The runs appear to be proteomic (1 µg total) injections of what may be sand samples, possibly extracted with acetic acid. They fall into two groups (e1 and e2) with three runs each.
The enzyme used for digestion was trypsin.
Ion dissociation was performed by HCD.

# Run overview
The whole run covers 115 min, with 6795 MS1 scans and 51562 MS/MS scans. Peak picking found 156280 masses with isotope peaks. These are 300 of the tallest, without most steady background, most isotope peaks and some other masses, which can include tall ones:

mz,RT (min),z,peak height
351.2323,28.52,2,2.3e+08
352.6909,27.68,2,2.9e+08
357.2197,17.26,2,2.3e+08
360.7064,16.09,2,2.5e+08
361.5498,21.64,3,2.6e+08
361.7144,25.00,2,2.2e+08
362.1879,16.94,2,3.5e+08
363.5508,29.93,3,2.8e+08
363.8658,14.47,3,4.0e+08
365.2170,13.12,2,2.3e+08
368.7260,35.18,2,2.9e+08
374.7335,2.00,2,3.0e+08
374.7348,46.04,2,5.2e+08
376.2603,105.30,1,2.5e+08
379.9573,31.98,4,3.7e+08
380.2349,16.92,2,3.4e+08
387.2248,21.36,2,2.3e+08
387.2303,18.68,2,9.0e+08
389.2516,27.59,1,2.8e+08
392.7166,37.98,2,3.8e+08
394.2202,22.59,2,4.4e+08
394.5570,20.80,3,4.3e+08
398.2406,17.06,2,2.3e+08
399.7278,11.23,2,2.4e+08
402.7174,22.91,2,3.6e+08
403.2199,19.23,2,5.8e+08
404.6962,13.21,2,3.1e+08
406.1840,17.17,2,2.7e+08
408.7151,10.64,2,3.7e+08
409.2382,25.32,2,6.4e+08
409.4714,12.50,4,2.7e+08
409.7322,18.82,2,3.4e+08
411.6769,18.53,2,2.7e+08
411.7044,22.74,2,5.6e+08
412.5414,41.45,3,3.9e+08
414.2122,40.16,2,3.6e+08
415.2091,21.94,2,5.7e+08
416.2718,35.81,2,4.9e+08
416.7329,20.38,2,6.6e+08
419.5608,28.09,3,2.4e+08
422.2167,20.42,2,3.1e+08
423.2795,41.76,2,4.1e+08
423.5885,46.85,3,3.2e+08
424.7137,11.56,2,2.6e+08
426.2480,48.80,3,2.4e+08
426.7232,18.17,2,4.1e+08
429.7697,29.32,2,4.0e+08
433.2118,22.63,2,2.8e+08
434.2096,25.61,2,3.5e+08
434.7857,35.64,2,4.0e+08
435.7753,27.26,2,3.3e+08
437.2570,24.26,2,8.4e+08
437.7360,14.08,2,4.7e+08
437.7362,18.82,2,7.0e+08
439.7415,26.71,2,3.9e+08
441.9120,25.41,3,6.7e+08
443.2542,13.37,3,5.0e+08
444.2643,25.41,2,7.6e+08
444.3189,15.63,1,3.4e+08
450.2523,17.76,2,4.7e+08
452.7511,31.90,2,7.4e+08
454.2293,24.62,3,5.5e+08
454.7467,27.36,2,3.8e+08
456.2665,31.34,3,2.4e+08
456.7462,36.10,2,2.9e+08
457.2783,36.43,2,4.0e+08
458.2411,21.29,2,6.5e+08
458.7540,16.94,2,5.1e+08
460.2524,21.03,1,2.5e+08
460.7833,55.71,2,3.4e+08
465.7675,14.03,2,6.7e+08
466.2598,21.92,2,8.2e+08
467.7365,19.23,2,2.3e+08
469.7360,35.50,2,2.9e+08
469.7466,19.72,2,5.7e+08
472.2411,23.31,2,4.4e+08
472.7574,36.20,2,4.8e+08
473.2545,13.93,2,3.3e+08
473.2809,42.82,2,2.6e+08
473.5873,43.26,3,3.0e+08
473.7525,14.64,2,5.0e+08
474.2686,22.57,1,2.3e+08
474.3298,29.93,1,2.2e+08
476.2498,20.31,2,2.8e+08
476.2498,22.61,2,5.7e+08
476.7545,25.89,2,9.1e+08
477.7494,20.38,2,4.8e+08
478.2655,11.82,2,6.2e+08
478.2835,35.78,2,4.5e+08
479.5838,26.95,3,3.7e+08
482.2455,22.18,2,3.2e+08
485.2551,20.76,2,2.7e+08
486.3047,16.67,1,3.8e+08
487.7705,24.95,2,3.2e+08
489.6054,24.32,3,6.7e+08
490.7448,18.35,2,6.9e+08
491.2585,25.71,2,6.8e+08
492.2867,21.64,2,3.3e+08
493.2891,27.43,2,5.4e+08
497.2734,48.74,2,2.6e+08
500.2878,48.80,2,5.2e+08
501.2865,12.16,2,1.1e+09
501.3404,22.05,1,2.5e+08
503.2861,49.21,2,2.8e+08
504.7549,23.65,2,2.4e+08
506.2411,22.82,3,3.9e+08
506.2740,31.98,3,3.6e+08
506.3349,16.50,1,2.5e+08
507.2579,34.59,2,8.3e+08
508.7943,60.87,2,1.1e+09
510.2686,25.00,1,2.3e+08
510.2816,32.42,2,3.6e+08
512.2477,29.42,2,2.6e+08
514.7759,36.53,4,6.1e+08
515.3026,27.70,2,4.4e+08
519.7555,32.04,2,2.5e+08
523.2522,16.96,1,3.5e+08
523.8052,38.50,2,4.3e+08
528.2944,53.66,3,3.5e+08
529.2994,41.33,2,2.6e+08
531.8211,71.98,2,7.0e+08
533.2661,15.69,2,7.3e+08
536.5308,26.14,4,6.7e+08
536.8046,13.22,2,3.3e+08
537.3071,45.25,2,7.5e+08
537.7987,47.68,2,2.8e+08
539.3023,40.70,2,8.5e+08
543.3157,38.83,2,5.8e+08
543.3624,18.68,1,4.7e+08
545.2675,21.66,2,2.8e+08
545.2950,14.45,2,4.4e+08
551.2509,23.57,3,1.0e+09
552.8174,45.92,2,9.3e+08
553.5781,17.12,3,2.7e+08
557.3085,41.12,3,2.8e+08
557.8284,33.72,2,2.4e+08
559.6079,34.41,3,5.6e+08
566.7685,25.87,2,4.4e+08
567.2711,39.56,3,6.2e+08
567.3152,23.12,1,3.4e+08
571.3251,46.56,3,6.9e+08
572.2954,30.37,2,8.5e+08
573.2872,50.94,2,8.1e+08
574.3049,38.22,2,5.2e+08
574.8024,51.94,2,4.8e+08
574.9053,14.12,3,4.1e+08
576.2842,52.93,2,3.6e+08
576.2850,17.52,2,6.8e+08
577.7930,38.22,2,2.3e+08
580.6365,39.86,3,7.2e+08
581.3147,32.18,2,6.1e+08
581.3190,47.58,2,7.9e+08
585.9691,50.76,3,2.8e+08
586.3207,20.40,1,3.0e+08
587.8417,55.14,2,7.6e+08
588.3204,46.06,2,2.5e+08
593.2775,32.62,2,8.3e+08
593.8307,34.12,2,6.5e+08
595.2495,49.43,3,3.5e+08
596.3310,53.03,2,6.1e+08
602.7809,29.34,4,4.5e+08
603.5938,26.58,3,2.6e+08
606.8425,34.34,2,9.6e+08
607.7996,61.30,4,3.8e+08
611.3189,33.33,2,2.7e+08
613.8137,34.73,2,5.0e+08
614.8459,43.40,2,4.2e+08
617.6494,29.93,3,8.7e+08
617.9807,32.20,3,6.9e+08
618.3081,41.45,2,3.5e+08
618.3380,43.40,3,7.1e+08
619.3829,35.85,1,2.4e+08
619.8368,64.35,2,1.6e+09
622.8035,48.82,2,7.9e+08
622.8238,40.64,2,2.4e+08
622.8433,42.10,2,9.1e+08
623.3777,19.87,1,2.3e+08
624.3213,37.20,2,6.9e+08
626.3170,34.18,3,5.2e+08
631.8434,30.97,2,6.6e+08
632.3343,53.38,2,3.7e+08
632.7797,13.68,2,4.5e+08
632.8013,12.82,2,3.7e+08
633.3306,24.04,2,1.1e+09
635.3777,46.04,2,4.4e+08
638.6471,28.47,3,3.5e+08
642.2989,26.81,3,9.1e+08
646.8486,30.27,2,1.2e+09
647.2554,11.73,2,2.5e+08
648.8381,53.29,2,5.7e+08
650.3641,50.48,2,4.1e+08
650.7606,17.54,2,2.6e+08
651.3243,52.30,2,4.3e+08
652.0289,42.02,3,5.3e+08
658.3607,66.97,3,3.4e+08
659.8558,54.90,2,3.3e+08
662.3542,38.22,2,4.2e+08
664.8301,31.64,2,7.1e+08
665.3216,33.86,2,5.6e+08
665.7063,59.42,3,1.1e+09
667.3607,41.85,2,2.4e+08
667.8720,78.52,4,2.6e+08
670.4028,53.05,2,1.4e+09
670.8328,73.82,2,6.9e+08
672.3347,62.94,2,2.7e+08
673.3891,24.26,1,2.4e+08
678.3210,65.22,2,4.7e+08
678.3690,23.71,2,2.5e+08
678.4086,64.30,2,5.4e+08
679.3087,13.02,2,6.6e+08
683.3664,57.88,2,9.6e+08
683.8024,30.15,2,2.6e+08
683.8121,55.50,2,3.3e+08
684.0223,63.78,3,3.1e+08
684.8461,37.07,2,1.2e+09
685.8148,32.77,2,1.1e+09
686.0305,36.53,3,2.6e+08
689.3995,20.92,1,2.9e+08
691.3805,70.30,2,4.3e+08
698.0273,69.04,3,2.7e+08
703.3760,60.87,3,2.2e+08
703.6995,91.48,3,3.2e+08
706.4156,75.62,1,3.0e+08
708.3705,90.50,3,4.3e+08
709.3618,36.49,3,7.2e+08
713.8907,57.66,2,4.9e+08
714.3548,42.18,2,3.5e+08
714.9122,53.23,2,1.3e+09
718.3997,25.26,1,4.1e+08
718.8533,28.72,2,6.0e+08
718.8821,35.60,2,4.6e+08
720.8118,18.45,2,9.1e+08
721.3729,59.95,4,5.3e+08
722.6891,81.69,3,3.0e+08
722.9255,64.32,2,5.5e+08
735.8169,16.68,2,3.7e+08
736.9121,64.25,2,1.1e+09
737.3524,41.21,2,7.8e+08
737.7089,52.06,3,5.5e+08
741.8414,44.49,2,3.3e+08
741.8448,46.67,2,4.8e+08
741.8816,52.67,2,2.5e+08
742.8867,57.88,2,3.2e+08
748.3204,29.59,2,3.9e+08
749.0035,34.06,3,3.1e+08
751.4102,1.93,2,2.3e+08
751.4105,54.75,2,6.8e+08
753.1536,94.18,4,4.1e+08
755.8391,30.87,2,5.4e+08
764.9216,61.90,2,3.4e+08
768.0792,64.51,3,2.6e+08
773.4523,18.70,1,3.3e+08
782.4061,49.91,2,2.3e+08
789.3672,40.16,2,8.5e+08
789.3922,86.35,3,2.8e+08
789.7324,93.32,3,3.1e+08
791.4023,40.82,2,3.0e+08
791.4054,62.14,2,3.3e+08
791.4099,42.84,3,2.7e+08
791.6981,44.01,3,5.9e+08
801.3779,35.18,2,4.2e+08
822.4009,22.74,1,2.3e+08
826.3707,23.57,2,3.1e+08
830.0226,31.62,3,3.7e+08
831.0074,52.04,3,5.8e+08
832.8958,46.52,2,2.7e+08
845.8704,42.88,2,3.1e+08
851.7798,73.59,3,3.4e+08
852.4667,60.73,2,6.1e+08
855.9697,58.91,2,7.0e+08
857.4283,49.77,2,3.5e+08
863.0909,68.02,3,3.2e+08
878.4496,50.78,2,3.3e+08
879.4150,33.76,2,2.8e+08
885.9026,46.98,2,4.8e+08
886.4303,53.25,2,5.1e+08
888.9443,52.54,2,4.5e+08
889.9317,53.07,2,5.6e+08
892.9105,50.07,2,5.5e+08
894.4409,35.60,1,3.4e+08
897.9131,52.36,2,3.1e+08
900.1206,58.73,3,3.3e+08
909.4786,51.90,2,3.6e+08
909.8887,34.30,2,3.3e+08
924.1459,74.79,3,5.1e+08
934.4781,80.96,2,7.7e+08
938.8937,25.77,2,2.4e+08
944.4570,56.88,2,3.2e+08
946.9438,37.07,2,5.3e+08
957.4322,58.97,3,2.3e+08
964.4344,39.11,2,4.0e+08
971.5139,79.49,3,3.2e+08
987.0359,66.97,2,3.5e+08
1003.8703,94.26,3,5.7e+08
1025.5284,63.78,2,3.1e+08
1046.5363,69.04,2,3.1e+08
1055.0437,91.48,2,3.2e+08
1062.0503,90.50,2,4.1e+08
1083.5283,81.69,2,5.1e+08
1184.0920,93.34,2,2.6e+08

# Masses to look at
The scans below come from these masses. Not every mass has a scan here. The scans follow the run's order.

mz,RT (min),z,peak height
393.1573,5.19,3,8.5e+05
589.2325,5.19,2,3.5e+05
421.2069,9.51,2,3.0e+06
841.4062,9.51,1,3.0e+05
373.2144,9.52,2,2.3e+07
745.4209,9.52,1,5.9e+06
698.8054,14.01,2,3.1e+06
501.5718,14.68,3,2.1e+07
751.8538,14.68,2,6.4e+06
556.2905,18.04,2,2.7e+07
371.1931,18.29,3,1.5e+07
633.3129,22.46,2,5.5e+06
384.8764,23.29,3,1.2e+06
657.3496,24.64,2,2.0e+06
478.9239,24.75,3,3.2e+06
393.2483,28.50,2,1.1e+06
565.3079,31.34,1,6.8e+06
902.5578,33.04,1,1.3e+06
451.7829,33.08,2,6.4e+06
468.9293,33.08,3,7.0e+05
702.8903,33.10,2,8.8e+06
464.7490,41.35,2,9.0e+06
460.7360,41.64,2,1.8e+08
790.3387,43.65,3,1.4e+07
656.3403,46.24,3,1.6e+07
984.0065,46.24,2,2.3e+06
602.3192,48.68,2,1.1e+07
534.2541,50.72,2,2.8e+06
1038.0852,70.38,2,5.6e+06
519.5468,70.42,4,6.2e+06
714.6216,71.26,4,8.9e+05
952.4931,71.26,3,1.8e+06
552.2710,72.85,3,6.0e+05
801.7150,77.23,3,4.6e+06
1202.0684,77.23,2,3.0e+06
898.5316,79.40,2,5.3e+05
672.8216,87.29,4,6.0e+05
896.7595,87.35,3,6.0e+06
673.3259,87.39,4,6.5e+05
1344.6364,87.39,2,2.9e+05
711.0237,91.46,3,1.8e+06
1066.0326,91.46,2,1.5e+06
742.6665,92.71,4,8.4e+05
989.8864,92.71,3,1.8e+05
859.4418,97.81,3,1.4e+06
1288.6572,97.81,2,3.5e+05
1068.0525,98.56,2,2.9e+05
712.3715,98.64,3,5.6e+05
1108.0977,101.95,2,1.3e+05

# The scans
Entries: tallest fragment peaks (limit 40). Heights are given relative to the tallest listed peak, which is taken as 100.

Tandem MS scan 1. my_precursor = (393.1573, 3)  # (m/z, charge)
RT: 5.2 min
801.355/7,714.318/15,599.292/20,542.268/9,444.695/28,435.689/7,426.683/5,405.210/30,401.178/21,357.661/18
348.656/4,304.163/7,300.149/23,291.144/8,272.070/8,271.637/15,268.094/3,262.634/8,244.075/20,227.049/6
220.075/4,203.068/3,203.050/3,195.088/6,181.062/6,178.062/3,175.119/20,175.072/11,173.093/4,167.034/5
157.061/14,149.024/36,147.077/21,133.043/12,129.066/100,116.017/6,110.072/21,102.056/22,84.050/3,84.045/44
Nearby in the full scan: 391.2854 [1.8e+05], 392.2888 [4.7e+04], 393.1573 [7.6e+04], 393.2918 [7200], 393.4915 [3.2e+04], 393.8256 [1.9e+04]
Top candidate: EC[Carbamidomethyl]SSDGHTER - very high, 99%
Ions assigned: y1 (175.12); y2 (304.16); y3 (405.21); y4 (542.27); y4^2+ (271.64); y5 (599.29); y5^2+ (300.15); y6 (714.32); y6^2+ (357.66); y7 (801.36); y7^2+ (401.18); y8^2+ (444.70); y4-H2O^2+ (262.63); y5-H2O^2+ (291.14); y6-H2O^2+ (348.66); y8-H2O^2+ (435.69); b2-H2O (272.07); a1 (102.06); internal-SS-CO (147.08); internal-SS-H2O (157.06); internal-SS (175.07); internal-GH (195.09); internal-SD (203.07); immonium E-H2O (84.05); immonium H (110.07); immonium C(cam) (133.04)

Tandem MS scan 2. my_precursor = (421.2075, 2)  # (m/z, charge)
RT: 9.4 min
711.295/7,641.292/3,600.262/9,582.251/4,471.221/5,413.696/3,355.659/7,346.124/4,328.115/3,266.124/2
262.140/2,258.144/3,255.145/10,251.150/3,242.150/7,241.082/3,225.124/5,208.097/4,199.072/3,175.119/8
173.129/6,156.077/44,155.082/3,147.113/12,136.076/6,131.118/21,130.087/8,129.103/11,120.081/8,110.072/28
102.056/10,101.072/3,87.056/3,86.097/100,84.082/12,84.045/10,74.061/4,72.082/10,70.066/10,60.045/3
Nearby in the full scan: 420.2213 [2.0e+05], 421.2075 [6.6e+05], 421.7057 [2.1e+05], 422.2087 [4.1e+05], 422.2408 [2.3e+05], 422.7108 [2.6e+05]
Top candidate: LQESEVH - high, 90%
Ions assigned: y1 (156.08); y2 (255.15); y4 (471.22); y5 (600.26); b2 (242.15); y5-H2O (582.25); y6-NH3 (711.30); y6-H2O^2+ (355.66); b2-NH3 (225.12); internal-ESE-H2O (328.12); internal-ESE (346.12); immonium S (60.05); immonium V (72.08); immonium E-H2O (84.05); immonium L/I (86.10); immonium Q (101.07); immonium E (102.06); immonium H (110.07)

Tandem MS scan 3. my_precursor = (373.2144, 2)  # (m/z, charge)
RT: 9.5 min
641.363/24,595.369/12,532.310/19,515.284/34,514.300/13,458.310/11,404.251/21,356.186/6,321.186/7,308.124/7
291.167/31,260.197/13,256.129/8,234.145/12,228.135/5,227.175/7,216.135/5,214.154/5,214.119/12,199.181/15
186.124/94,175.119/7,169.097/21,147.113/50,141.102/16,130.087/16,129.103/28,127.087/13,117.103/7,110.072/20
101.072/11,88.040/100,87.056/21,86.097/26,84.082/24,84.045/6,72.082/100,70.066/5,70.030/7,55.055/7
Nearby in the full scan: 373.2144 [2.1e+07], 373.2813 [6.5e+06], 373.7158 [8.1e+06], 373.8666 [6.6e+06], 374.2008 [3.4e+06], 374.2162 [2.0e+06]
Top candidate: NVQIGSK - very high, 99%
Ions assigned: y1 (147.11); y2 (234.15); y3 (291.17); y4 (404.25); y5 (532.31); b2 (214.12); y1-H2O (129.10); y1-NH3 (130.09); y2-H2O (216.14); y5-H2O (514.30); y5-NH3 (515.28); a1 (87.06); a2 (186.12); internal-VQ (228.14); immonium V (72.08); immonium Q-NH3 (84.05); immonium K-NH3 (84.08); immonium L/I (86.10); immonium Q (101.07)

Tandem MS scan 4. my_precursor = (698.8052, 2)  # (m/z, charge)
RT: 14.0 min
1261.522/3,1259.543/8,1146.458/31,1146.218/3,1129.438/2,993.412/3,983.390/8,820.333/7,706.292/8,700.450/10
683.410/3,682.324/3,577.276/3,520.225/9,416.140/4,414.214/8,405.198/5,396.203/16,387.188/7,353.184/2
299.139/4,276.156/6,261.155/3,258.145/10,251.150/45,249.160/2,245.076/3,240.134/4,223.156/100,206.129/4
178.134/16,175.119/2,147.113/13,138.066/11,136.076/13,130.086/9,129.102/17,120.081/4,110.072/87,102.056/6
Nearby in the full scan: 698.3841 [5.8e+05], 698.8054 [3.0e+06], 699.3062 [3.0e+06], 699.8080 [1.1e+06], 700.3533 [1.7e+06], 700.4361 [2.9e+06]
Top candidate: HIYYNGEDEEK - very high, 99%
Ions assigned: y1 (147.11); y2 (276.16); y3 (405.20); y4 (520.23); y6 (706.29); y7 (820.33); y8 (983.39); y9 (1146.46); y10 (1259.54); b2 (251.15); b3 (414.21); b4 (577.28); y1-H2O (129.10); y1-NH3 (130.09); y2-H2O (258.15); y3-H2O (387.19); y9-NH3 (1129.44); b3-H2O (396.20); a2 (223.16); internal-ED (245.08); internal-NGED (416.14); immonium E (102.06); immonium H (110.07); immonium Y (136.08)

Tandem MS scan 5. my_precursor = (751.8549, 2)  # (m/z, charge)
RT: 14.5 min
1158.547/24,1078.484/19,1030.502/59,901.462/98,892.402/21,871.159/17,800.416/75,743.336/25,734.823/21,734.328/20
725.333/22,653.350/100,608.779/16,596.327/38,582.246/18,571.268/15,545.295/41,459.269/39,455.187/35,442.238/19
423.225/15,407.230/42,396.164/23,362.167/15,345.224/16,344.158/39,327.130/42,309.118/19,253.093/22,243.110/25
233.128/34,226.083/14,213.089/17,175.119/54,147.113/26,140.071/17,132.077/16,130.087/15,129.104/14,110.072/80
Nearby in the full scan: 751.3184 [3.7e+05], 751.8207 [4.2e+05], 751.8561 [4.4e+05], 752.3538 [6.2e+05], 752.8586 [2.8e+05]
Top candidate: ETNQETFGHNAVR - very high, 99%
Ions assigned: y1 (175.12); y3 (345.22); y4 (459.27); y5 (596.33); y6 (653.35); y7 (800.42); y8 (901.46); y9 (1030.50); y4-NH3 (442.24); y10-NH3^2+ (571.27); b2-H2O (213.09); b3-H2O (327.13); b4-H2O (455.19); p-NH3^2+ (743.34); internal-NQ (243.11); internal-TNQ (344.16); immonium H (110.07)

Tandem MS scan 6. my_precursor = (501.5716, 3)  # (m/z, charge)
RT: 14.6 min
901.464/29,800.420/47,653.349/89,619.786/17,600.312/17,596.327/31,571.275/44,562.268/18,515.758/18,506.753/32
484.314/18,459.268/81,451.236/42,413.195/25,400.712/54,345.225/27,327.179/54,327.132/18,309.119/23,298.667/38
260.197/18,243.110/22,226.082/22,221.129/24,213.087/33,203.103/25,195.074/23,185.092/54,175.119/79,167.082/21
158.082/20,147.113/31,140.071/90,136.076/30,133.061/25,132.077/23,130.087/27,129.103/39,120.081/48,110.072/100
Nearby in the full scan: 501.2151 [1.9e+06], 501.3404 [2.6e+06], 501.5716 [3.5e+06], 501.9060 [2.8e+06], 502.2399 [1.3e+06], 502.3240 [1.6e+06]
Same neutral mass as scan 5, at another charge and at about the same time. The peaks in common include scan 5's y1, y3, y4, y5, y6, y7 and y8.
Top candidate: ETNQETFGHNAVR - very high, 99%
Ions assigned: y1 (175.12); y3 (345.23); y4 (459.27); y5 (596.33); y5^2+ (298.67); y6 (653.35); y6^2+ (327.18); y7 (800.42); y7^2+ (400.71); y8 (901.46); y8^2+ (451.24); y9^2+ (515.76); y9-H2O^2+ (506.75); y10-NH3^2+ (571.28); b2-H2O (213.09); b3-H2O (327.13); a2 (203.10); internal-NQ (243.11); immonium H (110.07); immonium F (120.08)

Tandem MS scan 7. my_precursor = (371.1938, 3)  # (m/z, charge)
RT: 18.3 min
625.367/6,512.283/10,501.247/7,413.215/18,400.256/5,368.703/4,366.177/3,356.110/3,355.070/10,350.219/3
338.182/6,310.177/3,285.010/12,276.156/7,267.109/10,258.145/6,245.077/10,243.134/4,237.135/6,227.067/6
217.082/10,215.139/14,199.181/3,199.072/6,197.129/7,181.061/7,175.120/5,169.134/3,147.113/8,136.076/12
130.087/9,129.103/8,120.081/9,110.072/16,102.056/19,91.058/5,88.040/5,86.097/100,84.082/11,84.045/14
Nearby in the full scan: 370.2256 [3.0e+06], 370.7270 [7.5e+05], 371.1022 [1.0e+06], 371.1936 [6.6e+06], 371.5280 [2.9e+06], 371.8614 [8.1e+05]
Top candidate: LEDELVHEK - very high, 99%
Ions assigned: y1 (147.11); y2 (276.16); y3 (413.22); y4 (512.28); y5 (625.37); b2 (243.13); y1-H2O (129.10); y1-NH3 (130.09); y2-H2O (258.15); y6-H2O^2+ (368.70); a2 (215.14); internal-ED-CO (217.08); internal-ED-H2O (227.07); internal-VH (237.14); internal-ED (245.08); internal-HE (267.11); internal-LVH (350.22); internal-VHE (366.18); immonium E-H2O (84.05); immonium K-NH3 (84.08); immonium L/I (86.10); immonium D (88.04); immonium E (102.06); immonium H (110.07)

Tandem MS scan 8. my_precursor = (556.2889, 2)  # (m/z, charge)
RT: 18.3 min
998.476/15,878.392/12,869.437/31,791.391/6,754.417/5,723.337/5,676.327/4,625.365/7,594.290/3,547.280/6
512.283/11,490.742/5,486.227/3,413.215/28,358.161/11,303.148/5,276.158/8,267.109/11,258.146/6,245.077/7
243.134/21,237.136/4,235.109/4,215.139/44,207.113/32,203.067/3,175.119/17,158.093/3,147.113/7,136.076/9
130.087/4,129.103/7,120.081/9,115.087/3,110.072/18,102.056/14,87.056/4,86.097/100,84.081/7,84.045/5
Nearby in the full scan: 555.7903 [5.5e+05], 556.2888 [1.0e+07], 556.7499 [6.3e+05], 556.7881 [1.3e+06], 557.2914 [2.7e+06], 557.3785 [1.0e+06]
The same neutral mass as scan 7, at another charge and at about the same time. Recurring here: scan 7's b2, y1, y2, y3, y4 and y5.
Top candidate: LEDELVHEK - very high, 99%
Ions assigned: y1 (147.11); y2 (276.16); y3 (413.22); y4 (512.28); y5 (625.37); y6 (754.42); y7 (869.44); y8 (998.48); b2 (243.13); b3 (358.16); y1-H2O (129.10); y1-NH3 (130.09); y2-H2O (258.15); y8-H2O^2+ (490.74); a2 (215.14); p-H2O^2+ (547.28); internal-VH (237.14); internal-ED (245.08); internal-HE (267.11); immonium E-H2O (84.05); immonium K-NH3 (84.08); immonium L/I (86.10); immonium E (102.06); immonium H (110.07)

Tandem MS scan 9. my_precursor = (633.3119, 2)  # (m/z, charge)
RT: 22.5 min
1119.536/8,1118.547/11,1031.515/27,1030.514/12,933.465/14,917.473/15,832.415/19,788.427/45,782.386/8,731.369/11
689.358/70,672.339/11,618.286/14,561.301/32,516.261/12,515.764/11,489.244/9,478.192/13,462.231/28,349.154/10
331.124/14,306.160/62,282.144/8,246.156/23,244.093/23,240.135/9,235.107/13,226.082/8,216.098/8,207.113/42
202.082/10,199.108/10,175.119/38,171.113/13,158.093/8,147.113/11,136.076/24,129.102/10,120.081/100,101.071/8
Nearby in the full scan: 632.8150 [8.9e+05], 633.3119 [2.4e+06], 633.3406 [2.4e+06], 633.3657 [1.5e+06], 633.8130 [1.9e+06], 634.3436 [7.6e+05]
Top candidate: FSNEVQVSEAR - very high, 99%
Ions assigned: y1 (175.12); y2 (246.16); y4 (462.23); y5 (561.30); y6 (689.36); y7 (788.43); y8 (917.47); y9 (1031.52); y9^2+ (516.26); y10 (1118.55); b2 (235.11); b3 (349.15); b4 (478.19); y1-NH3 (158.09); y6-NH3 (672.34); a2 (207.11); internal-SN (202.08); internal-NE-CO (216.10); internal-NE-H2O (226.08); internal-NE (244.09); internal-SNE (331.12); immonium Q (101.07); immonium F (120.08)

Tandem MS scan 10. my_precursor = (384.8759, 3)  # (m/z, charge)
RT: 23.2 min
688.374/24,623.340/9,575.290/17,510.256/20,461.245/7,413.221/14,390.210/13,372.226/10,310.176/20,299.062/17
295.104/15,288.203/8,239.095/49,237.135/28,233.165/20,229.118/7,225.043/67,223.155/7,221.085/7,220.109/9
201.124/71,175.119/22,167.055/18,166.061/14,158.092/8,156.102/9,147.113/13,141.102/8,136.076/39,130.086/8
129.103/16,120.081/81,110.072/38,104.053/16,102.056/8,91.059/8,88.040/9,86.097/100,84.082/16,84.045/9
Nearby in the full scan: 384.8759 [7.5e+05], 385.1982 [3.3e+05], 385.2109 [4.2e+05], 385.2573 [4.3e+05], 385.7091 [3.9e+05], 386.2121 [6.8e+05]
Top candidate: DIVHINAGGTR - very high, 99%
Ions assigned: y1 (175.12); y4 (390.21); y5 (461.25); y6 (575.29); y7 (688.37); y8^2+ (413.22); b2 (229.12); y1-NH3 (158.09); b3-H2O (310.18); a1 (88.04); a2 (201.12); immonium L/I (86.10); immonium H (110.07)

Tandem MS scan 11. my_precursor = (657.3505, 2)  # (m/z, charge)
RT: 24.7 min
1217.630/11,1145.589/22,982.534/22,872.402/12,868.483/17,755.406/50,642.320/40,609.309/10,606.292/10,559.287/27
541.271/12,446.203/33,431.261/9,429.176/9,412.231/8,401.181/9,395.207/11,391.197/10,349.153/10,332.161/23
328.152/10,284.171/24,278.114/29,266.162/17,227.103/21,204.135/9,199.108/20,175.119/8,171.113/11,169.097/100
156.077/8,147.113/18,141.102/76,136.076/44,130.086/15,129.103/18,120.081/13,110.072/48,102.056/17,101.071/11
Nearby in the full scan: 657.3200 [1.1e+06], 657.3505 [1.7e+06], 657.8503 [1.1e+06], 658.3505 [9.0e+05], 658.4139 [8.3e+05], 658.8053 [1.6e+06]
Top candidate: PAYNIITEQHK - very high, 99%
Ions assigned: y1 (147.11); y2 (284.17); y3 (412.23); y4 (541.27); y5 (642.32); y6 (755.41); y7 (868.48); y8 (982.53); y9 (1145.59); b2 (169.10); b3 (332.16); b4 (446.20); b5 (559.29); y1-H2O (129.10); y1-NH3 (130.09); y2-H2O (266.16); y3-NH3 (395.21); b4-NH3 (429.18); a2 (141.10); internal-YN (278.11); internal-AYN (349.15); internal-YNI (391.20); immonium Q (101.07); immonium E (102.06); immonium H (110.07); immonium Y (136.08)

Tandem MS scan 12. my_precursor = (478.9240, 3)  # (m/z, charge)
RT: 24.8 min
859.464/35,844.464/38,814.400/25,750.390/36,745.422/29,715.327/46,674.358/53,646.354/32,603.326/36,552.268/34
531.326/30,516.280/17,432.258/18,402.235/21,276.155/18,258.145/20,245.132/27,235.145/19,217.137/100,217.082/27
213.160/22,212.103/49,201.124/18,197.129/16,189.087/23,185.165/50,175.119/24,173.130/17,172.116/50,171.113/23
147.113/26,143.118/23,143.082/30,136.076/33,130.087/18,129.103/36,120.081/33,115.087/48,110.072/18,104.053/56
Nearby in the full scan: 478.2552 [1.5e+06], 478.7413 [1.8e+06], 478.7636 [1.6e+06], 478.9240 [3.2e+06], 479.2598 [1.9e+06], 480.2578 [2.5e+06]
Top candidate: MLVINNPHNPTGK - moderate, 80%; alternatively MIVINNPHNPTGK - very low, 10%
I/L variants: identical fragment masses.
Ions assigned (first sequence): y1 (147.11); y4 (402.24); y5 (516.28); y7 (750.39); b2 (245.13); y1-H2O (129.10); y1-NH3 (130.09); a2 (217.14); immonium M (104.05); immonium H (110.07)

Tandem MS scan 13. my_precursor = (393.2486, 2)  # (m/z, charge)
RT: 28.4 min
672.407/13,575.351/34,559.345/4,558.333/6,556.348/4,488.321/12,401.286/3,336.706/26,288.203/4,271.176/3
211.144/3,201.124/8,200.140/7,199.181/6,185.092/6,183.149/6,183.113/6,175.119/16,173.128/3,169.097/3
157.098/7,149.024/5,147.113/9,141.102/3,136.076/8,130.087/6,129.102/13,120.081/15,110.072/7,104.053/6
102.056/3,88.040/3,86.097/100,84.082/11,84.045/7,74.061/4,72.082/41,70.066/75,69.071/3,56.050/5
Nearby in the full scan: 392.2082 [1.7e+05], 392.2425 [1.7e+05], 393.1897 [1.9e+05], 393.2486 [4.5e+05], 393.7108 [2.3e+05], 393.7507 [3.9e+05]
Top candidate: LPSSILR - very high, 99%
Ions assigned: y1 (175.12); y2 (288.20); y3 (401.29); y4 (488.32); y5 (575.35); y6 (672.41); y6^2+ (336.71); b2 (211.14); y2-NH3 (271.18); a2 (183.15); internal-PS-CO (157.10); internal-SI-CO (173.13); internal-SI-H2O (183.11); internal-PS (185.09); internal-SI (201.12); immonium P (70.07); immonium L/I (86.10)

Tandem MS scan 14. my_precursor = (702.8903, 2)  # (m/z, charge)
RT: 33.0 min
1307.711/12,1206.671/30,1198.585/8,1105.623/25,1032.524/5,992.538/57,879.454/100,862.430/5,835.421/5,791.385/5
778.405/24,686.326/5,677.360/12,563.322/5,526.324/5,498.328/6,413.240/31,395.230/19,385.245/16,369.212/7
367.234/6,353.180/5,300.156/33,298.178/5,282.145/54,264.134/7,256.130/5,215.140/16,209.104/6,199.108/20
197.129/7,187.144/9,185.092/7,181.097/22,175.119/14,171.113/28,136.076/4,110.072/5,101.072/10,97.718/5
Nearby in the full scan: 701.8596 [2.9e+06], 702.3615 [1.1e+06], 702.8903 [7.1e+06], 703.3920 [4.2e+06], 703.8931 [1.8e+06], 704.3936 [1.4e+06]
Top candidate: PTTLITTNTSSLR - very high, 99%
Ions assigned: y1 (175.12); y6 (677.36); y7 (778.41); y8 (879.45); y9 (992.54); y10 (1105.62); y11 (1206.67); y12 (1307.71); b2 (199.11); b3 (300.16); b4 (413.24); b5 (526.32); y8-NH3 (862.43); b2-H2O (181.10); b3-H2O (282.15); b4-H2O (395.23); a2 (171.11); a4 (385.25); a5 (498.33); internal-TL-CO (187.14); internal-TL-H2O (197.13); internal-TL (215.14)

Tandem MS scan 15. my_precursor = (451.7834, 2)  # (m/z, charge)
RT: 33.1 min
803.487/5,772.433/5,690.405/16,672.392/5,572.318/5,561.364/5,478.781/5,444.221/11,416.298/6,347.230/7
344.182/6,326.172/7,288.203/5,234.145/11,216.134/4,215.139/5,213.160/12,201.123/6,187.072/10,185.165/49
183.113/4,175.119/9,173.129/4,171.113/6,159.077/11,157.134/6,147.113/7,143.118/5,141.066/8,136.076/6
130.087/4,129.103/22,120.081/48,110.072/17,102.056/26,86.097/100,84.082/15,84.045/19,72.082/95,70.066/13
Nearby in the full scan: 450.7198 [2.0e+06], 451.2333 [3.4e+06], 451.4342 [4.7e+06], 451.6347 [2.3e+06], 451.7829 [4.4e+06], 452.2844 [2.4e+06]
Top candidate: VIETLLSK - very high, 99%
Ions assigned: y1 (147.11); y2 (234.15); y3 (347.23); y5 (561.36); y6 (690.41); y7 (803.49); b2 (213.16); y1-H2O (129.10); y1-NH3 (130.09); y2-H2O (216.13); y6-H2O (672.39); a2 (185.17); internal-LS-CO (173.13); internal-LS-H2O (183.11); internal-LS (201.12); internal-TL (215.14); internal-IET-H2O (326.17); internal-IET (344.18); immonium V (72.08); immonium E-H2O (84.05); immonium K-NH3 (84.08); immonium L/I (86.10); immonium E (102.06)

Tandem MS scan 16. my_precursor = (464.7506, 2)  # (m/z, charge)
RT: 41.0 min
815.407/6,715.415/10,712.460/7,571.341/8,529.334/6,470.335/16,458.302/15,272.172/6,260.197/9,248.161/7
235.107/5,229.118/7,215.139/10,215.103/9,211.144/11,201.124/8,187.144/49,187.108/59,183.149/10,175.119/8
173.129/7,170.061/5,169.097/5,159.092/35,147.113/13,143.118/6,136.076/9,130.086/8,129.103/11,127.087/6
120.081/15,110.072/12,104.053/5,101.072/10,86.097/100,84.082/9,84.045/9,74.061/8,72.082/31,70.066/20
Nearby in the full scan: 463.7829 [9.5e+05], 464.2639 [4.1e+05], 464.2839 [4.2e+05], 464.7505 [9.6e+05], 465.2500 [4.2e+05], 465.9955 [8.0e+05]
Top candidate: LDEIWPR - very high, 98%
Ions assigned: y1 (175.12); y2 (272.17); y4 (571.34); y6 (815.41); b2 (229.12); a2 (201.12); immonium P (70.07); immonium E-H2O (84.05); immonium L/I (86.10); immonium W (159.09)

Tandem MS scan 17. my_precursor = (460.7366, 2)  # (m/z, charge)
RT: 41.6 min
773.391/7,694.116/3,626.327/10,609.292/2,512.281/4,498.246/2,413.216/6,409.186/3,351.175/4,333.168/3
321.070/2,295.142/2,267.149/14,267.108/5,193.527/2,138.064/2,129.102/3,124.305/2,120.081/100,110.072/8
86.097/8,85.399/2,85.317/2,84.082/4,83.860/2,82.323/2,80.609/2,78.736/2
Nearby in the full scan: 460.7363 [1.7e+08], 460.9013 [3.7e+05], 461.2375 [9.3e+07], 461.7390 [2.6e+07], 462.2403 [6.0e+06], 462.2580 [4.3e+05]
Top candidate: FFNVHEK - high, 95%
Ions assigned: y3 (413.22); y4 (512.28); y5 (626.33); y6 (773.39); b2 (295.14); b3 (409.19); y1-H2O (129.10); y5-NH3 (609.29); a2 (267.15); internal-HE (267.11); internal-NVH (351.18); internal-FNVH (498.25); immonium K-NH3 (84.08); immonium H (110.07); immonium F (120.08)

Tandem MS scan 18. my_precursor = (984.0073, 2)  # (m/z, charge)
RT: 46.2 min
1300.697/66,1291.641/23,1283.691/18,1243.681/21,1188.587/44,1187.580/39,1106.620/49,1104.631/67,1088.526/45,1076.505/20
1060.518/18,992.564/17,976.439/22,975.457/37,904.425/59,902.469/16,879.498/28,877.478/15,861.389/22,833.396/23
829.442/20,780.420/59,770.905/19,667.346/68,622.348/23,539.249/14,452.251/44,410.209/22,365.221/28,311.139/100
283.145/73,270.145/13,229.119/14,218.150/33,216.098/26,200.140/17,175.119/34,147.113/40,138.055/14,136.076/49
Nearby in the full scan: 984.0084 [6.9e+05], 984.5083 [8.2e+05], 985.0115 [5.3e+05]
Top candidate: YFVEQGHNIVLSQSFAK - very high, 99%
Ions assigned: y1 (147.11); y2 (218.15); y3 (365.22); y4 (452.25); y6 (667.35); y7 (780.42); y8 (879.50); y9 (992.56); y10 (1106.62); y11 (1243.68); y11^2+ (622.35); y12 (1300.70); y16^2+ (902.47); b2 (311.14); b3 (410.21); b4 (539.25); b7 (861.39); b9 (1088.53); b10 (1187.58); y2-H2O (200.14); y12-NH3 (1283.69); y14-NH3^2+ (770.91); a2 (283.15); a7 (833.40); a9 (1060.52); internal-SQ (216.10); internal-VE (229.12); immonium Y (136.08); b10 isotope (1188.59)

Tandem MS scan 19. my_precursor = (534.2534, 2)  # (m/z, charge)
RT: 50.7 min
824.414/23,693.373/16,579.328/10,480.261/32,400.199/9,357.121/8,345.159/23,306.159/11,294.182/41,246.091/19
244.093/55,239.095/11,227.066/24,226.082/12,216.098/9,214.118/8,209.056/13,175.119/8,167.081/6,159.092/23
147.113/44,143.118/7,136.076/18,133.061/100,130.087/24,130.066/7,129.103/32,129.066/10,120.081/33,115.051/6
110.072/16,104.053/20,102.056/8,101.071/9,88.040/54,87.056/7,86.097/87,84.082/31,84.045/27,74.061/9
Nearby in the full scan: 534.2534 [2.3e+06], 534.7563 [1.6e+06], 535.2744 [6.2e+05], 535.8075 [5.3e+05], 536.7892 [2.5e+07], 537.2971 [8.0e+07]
Top candidate: DQMNVWFK - very high, 99%
Ions assigned: y1 (147.11); y2 (294.18); y3 (480.26); y4 (579.33); y5 (693.37); y6 (824.41); b2 (244.09); y1-H2O (129.10); y1-NH3 (130.09); b2-H2O (226.08); b2-NH3 (227.07); b3-H2O (357.12); a1 (88.04); a2 (216.10); internal-NV (214.12); internal-MN (246.09); internal-MNV (345.16); internal-NVW (400.20); immonium Q-NH3 (84.05); immonium K-NH3 (84.08); immonium N (87.06); immonium Q (101.07); immonium M (104.05); immonium F (120.08); immonium W (159.09)

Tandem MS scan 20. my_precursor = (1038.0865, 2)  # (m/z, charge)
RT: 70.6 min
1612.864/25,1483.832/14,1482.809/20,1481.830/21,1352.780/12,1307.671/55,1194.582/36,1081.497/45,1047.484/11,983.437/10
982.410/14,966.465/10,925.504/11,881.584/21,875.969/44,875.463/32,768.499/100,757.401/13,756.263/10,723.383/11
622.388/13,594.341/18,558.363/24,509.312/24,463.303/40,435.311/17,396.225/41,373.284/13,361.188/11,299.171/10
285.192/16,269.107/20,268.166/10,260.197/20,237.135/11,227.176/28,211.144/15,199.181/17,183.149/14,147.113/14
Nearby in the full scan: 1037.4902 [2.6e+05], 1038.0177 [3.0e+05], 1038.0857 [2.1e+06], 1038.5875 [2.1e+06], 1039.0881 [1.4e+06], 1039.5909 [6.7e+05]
Top candidate: ILVHMENEDILPLGQILK - very high, 99%
Ions assigned: y1 (147.11); y2 (260.20); y3 (373.28); y5 (558.36); y7 (768.50); y8 (881.58); y12 (1352.78); y13 (1481.83); y14 (1612.86); y15^2+ (875.46); b2 (227.18); b4 (463.30); b5 (594.34); b6 (723.38); b8 (966.47); b9 (1081.50); b10 (1194.58); b11 (1307.67); a2 (199.18); a4 (435.31); internal-LP-CO (183.15); internal-LP (211.14); internal-VH (237.14); internal-PLG (268.17); internal-HM (269.11); internal-LGQ (299.17); internal-PLGQ (396.23); internal-PLGQI (509.31); internal-PLGQIL (622.39); y15^2+ isotope (875.97)

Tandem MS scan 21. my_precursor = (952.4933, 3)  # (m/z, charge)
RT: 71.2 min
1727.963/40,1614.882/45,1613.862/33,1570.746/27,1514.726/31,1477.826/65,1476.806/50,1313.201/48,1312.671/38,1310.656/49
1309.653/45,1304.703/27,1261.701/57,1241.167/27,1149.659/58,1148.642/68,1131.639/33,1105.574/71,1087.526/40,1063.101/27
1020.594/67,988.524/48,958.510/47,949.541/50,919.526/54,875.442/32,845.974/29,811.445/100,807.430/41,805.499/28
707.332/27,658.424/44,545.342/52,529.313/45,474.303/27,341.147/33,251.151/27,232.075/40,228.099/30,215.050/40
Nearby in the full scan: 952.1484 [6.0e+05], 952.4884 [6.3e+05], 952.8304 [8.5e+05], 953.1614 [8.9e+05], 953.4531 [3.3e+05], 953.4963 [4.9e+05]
Top candidate: AC[Carbamidomethyl]SGNNQNLAVLHNTLQTNFLASIVR - high, 90%
Ions assigned: y4 (474.30); y5 (545.34); y6 (658.42); y7 (805.50); y8 (919.53); y9 (1020.59); y10 (1148.64); y13 (1476.81); y14 (1613.86); y14^2+ (807.43); b2 (232.08)

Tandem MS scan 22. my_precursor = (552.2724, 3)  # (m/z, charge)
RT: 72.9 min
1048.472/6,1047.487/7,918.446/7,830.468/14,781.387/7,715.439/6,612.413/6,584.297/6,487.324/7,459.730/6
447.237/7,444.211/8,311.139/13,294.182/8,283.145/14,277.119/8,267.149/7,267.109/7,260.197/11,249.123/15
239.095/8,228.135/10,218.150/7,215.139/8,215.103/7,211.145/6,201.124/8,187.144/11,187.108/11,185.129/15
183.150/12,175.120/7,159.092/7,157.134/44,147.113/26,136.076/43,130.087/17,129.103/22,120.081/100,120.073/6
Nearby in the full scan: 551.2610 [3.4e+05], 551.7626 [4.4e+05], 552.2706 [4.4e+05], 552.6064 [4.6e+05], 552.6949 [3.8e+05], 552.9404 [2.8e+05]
Top candidate: ALEFFEHELNMFK - high, 95%
Ions assigned: y1 (147.11); y2 (294.18); y6 (781.39); y7 (918.45); y7^2+ (459.73); y8 (1047.49); b2 (185.13); y1-H2O (129.10); y1-NH3 (130.09); a2 (157.13); internal-LN (228.14); internal-EF-CO (249.12); internal-EH (267.11); internal-EF (277.12); immonium F (120.08)

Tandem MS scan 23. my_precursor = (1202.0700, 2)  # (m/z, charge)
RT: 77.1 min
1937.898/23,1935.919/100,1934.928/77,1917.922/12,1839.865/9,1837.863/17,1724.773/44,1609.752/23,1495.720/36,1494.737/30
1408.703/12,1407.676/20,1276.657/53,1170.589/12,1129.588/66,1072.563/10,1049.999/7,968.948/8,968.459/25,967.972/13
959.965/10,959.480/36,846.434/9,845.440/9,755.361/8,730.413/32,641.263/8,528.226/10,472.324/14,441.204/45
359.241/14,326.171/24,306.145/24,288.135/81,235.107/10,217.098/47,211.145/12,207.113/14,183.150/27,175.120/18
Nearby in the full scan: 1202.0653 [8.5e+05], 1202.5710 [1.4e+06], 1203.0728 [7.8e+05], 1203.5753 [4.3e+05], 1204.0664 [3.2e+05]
Top candidate: FSAYPIDDSMFGLNDEEIALR - very high, 99%
Ions assigned: y1 (175.12); y3 (359.24); y4 (472.32); y6 (730.41); y7 (845.44); y8 (959.48); y9 (1072.56); y10 (1129.59); y11 (1276.66); y12 (1407.68); y13 (1494.74); y14 (1609.75); y15 (1724.77); y16 (1837.86); y17 (1934.93); y17^2+ (967.97); b2 (235.11); b3 (306.15); y17-NH3 (1917.92); b2-H2O (217.10); b3-H2O (288.14); a2 (207.11); internal-PI-CO (183.15); internal-PI (211.15); internal-PID (326.17); y17 isotope (1935.92)

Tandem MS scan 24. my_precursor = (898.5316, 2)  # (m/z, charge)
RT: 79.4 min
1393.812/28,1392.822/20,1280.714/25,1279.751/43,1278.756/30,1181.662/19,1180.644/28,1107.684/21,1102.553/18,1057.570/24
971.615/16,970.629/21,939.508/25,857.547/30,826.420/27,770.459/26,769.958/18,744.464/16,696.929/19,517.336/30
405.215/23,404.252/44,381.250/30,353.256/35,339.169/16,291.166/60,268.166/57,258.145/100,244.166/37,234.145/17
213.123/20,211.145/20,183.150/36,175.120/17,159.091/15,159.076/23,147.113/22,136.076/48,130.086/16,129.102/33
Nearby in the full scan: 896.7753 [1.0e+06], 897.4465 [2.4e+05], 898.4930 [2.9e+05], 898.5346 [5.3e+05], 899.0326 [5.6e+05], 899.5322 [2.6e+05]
Top candidate: SAVFLGNHIIQVLLGSK - very high, 99%
Ions assigned: y1 (147.11); y2 (234.15); y3 (291.17); y4 (404.25); y5 (517.34); y7 (744.46); y8 (857.55); y9 (970.63); y10 (1107.68); y12 (1278.76); y14^2+ (769.96); b2 (159.08); b3 (258.15); b4 (405.22); b8 (826.42); b9 (939.51); b11 (1180.64); y1-H2O (129.10); y1-NH3 (130.09); y14^2+ isotope (770.46); y12 isotope (1279.75)

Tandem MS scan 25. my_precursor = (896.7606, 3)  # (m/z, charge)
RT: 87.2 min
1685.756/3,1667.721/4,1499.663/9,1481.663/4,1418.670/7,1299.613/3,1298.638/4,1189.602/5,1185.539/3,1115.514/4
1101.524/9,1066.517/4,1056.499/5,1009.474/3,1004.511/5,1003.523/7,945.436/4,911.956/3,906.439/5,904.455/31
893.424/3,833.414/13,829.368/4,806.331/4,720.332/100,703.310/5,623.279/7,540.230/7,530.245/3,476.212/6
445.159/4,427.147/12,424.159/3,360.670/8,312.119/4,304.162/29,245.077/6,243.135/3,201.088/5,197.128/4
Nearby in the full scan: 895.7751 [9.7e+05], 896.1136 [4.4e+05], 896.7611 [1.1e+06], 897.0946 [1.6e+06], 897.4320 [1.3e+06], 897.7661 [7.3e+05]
Top candidate: EAEDLLEYLGHGGDWVAIPFGDER - very high, 99%
Ions assigned: y2 (304.16); y4 (476.21); y5 (623.28); y6 (720.33); y6^2+ (360.67); y7 (833.41); y8 (904.46); y9 (1003.52); y10 (1189.60); y13 (1418.67); y18^2+ (1009.47); b2 (201.09); b4 (445.16); b14 (1499.66); b15 (1685.76); y6-NH3 (703.31); b3-H2O (312.12); b4-H2O (427.15); b5-H2O (540.23); b14-H2O (1481.66); b15-H2O (1667.72); internal-LE (243.14); internal-ED (245.08)

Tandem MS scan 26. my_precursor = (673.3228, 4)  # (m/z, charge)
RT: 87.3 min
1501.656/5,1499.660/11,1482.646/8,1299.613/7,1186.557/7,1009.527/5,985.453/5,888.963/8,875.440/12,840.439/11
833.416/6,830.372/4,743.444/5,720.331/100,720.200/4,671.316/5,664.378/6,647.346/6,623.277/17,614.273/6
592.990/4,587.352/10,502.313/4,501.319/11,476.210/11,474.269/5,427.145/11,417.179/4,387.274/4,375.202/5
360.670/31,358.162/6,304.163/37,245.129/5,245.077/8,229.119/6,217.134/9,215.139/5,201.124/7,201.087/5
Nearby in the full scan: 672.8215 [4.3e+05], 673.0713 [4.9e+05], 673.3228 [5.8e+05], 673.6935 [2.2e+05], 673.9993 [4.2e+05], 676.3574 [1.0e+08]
Top candidate: EAEDLLEYLGHGGDWVAIPFGDER with an M+2 precursor - high, 90%
Ions assigned: y2 (304.16); y4 (476.21); y5 (623.28); y6 (720.33); y6^2+ (360.67); y7 (833.42); b2 (201.09); b14 (1499.66); b4-H2O (427.15); internal-DL-CO (201.12); internal-PF-CO (217.13); internal-DL (229.12); internal-ED (245.08); internal-PF (245.13); internal-EDL (358.16); internal-PFGD (417.18)

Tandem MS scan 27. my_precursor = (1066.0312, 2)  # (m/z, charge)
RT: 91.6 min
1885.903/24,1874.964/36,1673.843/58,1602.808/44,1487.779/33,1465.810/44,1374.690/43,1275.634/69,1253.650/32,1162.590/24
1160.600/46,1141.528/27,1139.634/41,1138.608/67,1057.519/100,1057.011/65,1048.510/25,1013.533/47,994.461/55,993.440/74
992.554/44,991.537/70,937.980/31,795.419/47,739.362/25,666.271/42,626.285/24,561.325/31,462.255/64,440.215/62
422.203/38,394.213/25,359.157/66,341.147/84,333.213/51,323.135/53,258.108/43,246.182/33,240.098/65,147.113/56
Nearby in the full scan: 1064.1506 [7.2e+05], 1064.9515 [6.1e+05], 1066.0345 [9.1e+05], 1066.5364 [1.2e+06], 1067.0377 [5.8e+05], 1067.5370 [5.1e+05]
Top candidate: EQTVADLVDFPVSFVESVK and a sodium ion in place of a proton (+21.982 Da), position not fixed by the fragments - high, 90%
Ions assigned: y1 (147.11); y2 (246.18); y3 (333.21); y4 (462.26); y5 (561.33); y7 (795.42); y9 (991.54); y10 (1138.61); y11 (1275.63); y12 (1374.69); y13 (1487.78); y14 (1602.81); y15 (1673.84); b2 (258.11); b3 (359.16); b9 (993.44); b17 (1885.90); b2-H2O (240.10); b3-H2O (341.15); b4-H2O (440.22); b6-H2O (626.29); b7-H2O (739.36); p-NH3^2+ (1057.52)

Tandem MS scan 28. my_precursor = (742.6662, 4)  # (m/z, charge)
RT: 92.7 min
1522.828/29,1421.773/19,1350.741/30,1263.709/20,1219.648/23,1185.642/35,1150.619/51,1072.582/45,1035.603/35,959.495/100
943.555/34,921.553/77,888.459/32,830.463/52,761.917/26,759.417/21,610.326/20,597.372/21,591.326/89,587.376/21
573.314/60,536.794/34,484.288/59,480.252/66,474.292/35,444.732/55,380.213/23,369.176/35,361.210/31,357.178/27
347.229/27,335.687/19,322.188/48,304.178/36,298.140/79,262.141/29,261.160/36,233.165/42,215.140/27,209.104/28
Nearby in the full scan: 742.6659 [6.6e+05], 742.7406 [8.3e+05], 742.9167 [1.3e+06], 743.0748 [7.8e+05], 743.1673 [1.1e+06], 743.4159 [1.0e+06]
Top candidate: HALPATPAEAIFILTASIDNPNLIHSLK - very high, 99%
Ions assigned: y3 (347.23); y4 (484.29); y5 (597.37); y8 (921.55); y9 (1035.60); y10 (1150.62); y11 (1263.71); y12 (1350.74); y13 (1421.77); y14 (1522.83); y14^2+ (761.92); b2 (209.10); b3 (322.19); b6 (591.33); b8 (759.42); b8^2+ (380.21); b9 (888.46); b9^2+ (444.73); b10 (959.50); b10^2+ (480.25); b11 (1072.58); b11^2+ (536.79); b12 (1219.65); b12^2+ (610.33); b3-H2O (304.18); b6-H2O (573.31); b7-H2O^2+ (335.69); internal-IF-CO (233.17); internal-IF (261.16); internal-PAE (298.14); internal-PAEA (369.18)
Likely also present: TIGNAGLDISVNQLNEIIVDK, 3+, precursor 742.74. Ions: b2 (215.14); y2 (262.14); y3 (361.21); y4 (474.29); y5 (587.38); y7 (830.46); y10 (1185.64)

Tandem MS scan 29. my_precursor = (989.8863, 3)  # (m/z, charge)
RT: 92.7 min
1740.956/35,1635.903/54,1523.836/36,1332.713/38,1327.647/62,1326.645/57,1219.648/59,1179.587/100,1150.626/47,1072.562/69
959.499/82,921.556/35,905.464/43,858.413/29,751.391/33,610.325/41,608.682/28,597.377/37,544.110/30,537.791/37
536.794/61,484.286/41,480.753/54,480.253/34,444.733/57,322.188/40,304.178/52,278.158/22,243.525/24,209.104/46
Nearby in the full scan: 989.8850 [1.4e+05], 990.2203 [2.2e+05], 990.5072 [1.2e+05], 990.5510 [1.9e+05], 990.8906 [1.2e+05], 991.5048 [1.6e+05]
Same neutral mass as scan 28, in a different charge state and at about the same time. Shared peaks include scan 28's b10^2+, b11^2+, b12, b12^2+, y4, y5, y8 and y10.
Top candidate: HALPATPAEAIFILTASIDNPNLIHSLK - high, 90%
Ions assigned: y4 (484.29); y5 (597.38); y8 (921.56); y10 (1150.63); y15 (1635.90); b2 (209.10); b3 (322.19); b9^2+ (444.73); b10 (959.50); b10^2+ (480.25); b11^2+ (536.79); b12 (1219.65); b12^2+ (610.33); b3-H2O (304.18)

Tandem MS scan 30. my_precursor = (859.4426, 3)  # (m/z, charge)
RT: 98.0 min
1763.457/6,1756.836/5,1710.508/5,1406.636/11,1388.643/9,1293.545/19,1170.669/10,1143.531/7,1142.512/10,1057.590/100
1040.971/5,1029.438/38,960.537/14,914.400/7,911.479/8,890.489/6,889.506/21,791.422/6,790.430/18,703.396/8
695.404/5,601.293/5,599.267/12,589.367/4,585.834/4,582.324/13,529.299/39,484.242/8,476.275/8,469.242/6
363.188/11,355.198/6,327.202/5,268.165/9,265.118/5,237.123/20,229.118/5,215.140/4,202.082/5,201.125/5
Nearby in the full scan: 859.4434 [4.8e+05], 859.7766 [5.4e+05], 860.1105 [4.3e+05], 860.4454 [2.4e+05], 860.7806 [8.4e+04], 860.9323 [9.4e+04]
Top candidate: TYPSGLEDSLDDIIPAVSNILTDK - high, 90%
Ions assigned: y3 (363.19); y4 (476.28); y5 (589.37); y6 (703.40); y7 (790.43); y8 (889.51); y9 (960.54); y10 (1057.59); y10^2+ (529.30); y11 (1170.67); y11^2+ (585.83); b2 (265.12); b12 (1293.55); b13 (1406.64); b6-H2O (601.29); b13-H2O (1388.64); a2 (237.12); internal-SL (201.13); internal-SN (202.08); internal-LT (215.14); internal-LD (229.12); internal-PAV (268.17); internal-PSGL (355.20); internal-PAVSN (469.24); internal-PSGLE (484.24); internal-PAVSNI (582.32); internal-PSGLED (599.27)

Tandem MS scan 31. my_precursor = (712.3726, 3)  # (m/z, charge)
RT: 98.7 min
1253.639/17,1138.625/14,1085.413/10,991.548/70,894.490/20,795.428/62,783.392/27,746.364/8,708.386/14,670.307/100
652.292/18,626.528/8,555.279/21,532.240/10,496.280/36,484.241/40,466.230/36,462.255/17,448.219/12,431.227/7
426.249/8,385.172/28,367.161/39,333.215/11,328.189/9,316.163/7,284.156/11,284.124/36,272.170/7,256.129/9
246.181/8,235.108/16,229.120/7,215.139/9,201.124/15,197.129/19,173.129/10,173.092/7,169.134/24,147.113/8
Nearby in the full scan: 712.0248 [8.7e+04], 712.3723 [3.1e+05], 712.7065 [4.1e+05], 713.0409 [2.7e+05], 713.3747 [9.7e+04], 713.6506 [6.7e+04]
Against scan 27, the neutral mass is about 4.05 Da heavier. The peaks in common include that scan's y1, y2, y3, y4, y7, y9 and y10.
Top candidate: [Delta:H(2)C(2)]-EQTVADLVDFPVSFVESVK - high, 90%
Ions assigned: y1 (147.11); y2 (246.18); y3 (333.22); y4 (462.26); y6 (708.39); y7 (795.43); y8 (894.49); y9 (991.55); y9^2+ (496.28); y10 (1138.63); y11 (1253.64); b2 (284.12); b3 (385.17); b4 (484.24); b5 (555.28); b6 (670.31); b7 (783.39); b3-H2O (367.16); b4-H2O (466.23); b6-H2O (652.29); a2 (256.13); internal-PV-CO (169.13); internal-TV-CO (173.13); internal-PV (197.13); internal-TV (201.12); internal-DL (229.12); internal-SF (235.11); internal-DLV (328.19); internal-FPVS (431.23)

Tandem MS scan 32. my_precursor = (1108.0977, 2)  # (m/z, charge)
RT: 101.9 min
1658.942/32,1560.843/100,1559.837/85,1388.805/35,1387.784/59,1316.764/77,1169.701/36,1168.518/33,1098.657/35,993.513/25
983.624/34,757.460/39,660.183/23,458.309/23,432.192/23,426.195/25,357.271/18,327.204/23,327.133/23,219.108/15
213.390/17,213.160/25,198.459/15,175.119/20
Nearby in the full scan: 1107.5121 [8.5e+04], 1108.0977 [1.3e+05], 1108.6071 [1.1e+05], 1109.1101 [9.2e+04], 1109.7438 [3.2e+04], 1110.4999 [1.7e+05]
Top candidate: VINETVGDAFADLLAVEAVLR - high, 90%
Ions assigned: y1 (175.12); y4 (458.31); y7 (757.46); y9 (983.62); y10 (1098.66); y11 (1169.70); y12 (1316.76); y13 (1387.78); y15 (1559.84); b2 (213.16); b3 (327.20); y19-NH3^2+ (993.51); y15 isotope (1560.84)

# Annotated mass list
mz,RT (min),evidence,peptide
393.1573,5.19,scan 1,EC[Carbamidomethyl]SSDGHTER
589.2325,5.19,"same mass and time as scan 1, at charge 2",EC[Carbamidomethyl]SSDGHTER
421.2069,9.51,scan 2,LQESEVH
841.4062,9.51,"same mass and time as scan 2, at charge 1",LQESEVH
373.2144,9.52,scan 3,NVQIGSK
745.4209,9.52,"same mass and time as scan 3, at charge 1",NVQIGSK
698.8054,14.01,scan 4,HIYYNGEDEEK
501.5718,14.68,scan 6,ETNQETFGHNAVR
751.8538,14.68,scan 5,ETNQETFGHNAVR
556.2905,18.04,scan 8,LEDELVHEK
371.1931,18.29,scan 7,LEDELVHEK
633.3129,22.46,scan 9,FSNEVQVSEAR
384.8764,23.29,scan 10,DIVHINAGGTR
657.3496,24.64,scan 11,PAYNIITEQHK
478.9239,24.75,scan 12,MLVINNPHNPTGK (I or L uncertain)
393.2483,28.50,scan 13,LPSSILR
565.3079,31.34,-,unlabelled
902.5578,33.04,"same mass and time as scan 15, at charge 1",VIETLLSK
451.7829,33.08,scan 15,VIETLLSK
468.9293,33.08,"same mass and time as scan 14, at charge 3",PTTLITTNTSSLR
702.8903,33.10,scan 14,PTTLITTNTSSLR
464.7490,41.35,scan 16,LDEIWPR
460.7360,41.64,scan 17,FFNVHEK
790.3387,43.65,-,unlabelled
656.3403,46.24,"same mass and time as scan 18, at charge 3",YFVEQGHNIVLSQSFAK
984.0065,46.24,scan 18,YFVEQGHNIVLSQSFAK
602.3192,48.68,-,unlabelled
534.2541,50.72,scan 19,DQMNVWFK
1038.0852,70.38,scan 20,ILVHMENEDILPLGQILK
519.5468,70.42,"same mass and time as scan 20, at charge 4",ILVHMENEDILPLGQILK
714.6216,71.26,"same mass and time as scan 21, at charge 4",AC[Carbamidomethyl]SGNNQNLAVLHNTLQTNFLASIVR
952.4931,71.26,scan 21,AC[Carbamidomethyl]SGNNQNLAVLHNTLQTNFLASIVR
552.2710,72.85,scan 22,ALEFFEHELNMFK
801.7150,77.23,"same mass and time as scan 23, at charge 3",FSAYPIDDSMFGLNDEEIALR
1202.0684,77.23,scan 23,FSAYPIDDSMFGLNDEEIALR
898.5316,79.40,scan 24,SAVFLGNHIIQVLLGSK
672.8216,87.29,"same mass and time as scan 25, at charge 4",EAEDLLEYLGHGGDWVAIPFGDER
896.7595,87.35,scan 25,EAEDLLEYLGHGGDWVAIPFGDER
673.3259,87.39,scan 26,EAEDLLEYLGHGGDWVAIPFGDER with an M+2 precursor
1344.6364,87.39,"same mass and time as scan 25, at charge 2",EAEDLLEYLGHGGDWVAIPFGDER
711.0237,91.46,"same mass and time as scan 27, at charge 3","EQTVADLVDFPVSFVESVK, carrying a sodium ion in place of a proton (+21.982 Da) at an undetermined site"
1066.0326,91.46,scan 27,EQTVADLVDFPVSFVESVK with a sodium ion in place of a proton (+21.982 Da) (unlocalised)
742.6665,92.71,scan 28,HALPATPAEAIFILTASIDNPNLIHSLK
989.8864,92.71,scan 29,HALPATPAEAIFILTASIDNPNLIHSLK
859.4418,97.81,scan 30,TYPSGLEDSLDDIIPAVSNILTDK
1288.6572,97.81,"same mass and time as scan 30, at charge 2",TYPSGLEDSLDDIIPAVSNILTDK
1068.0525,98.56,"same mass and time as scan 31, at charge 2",[Delta:H(2)C(2)]-EQTVADLVDFPVSFVESVK
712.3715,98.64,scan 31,[Delta:H(2)C(2)]-EQTVADLVDFPVSFVESVK
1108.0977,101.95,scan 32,VINETVGDAFADLLAVEAVLR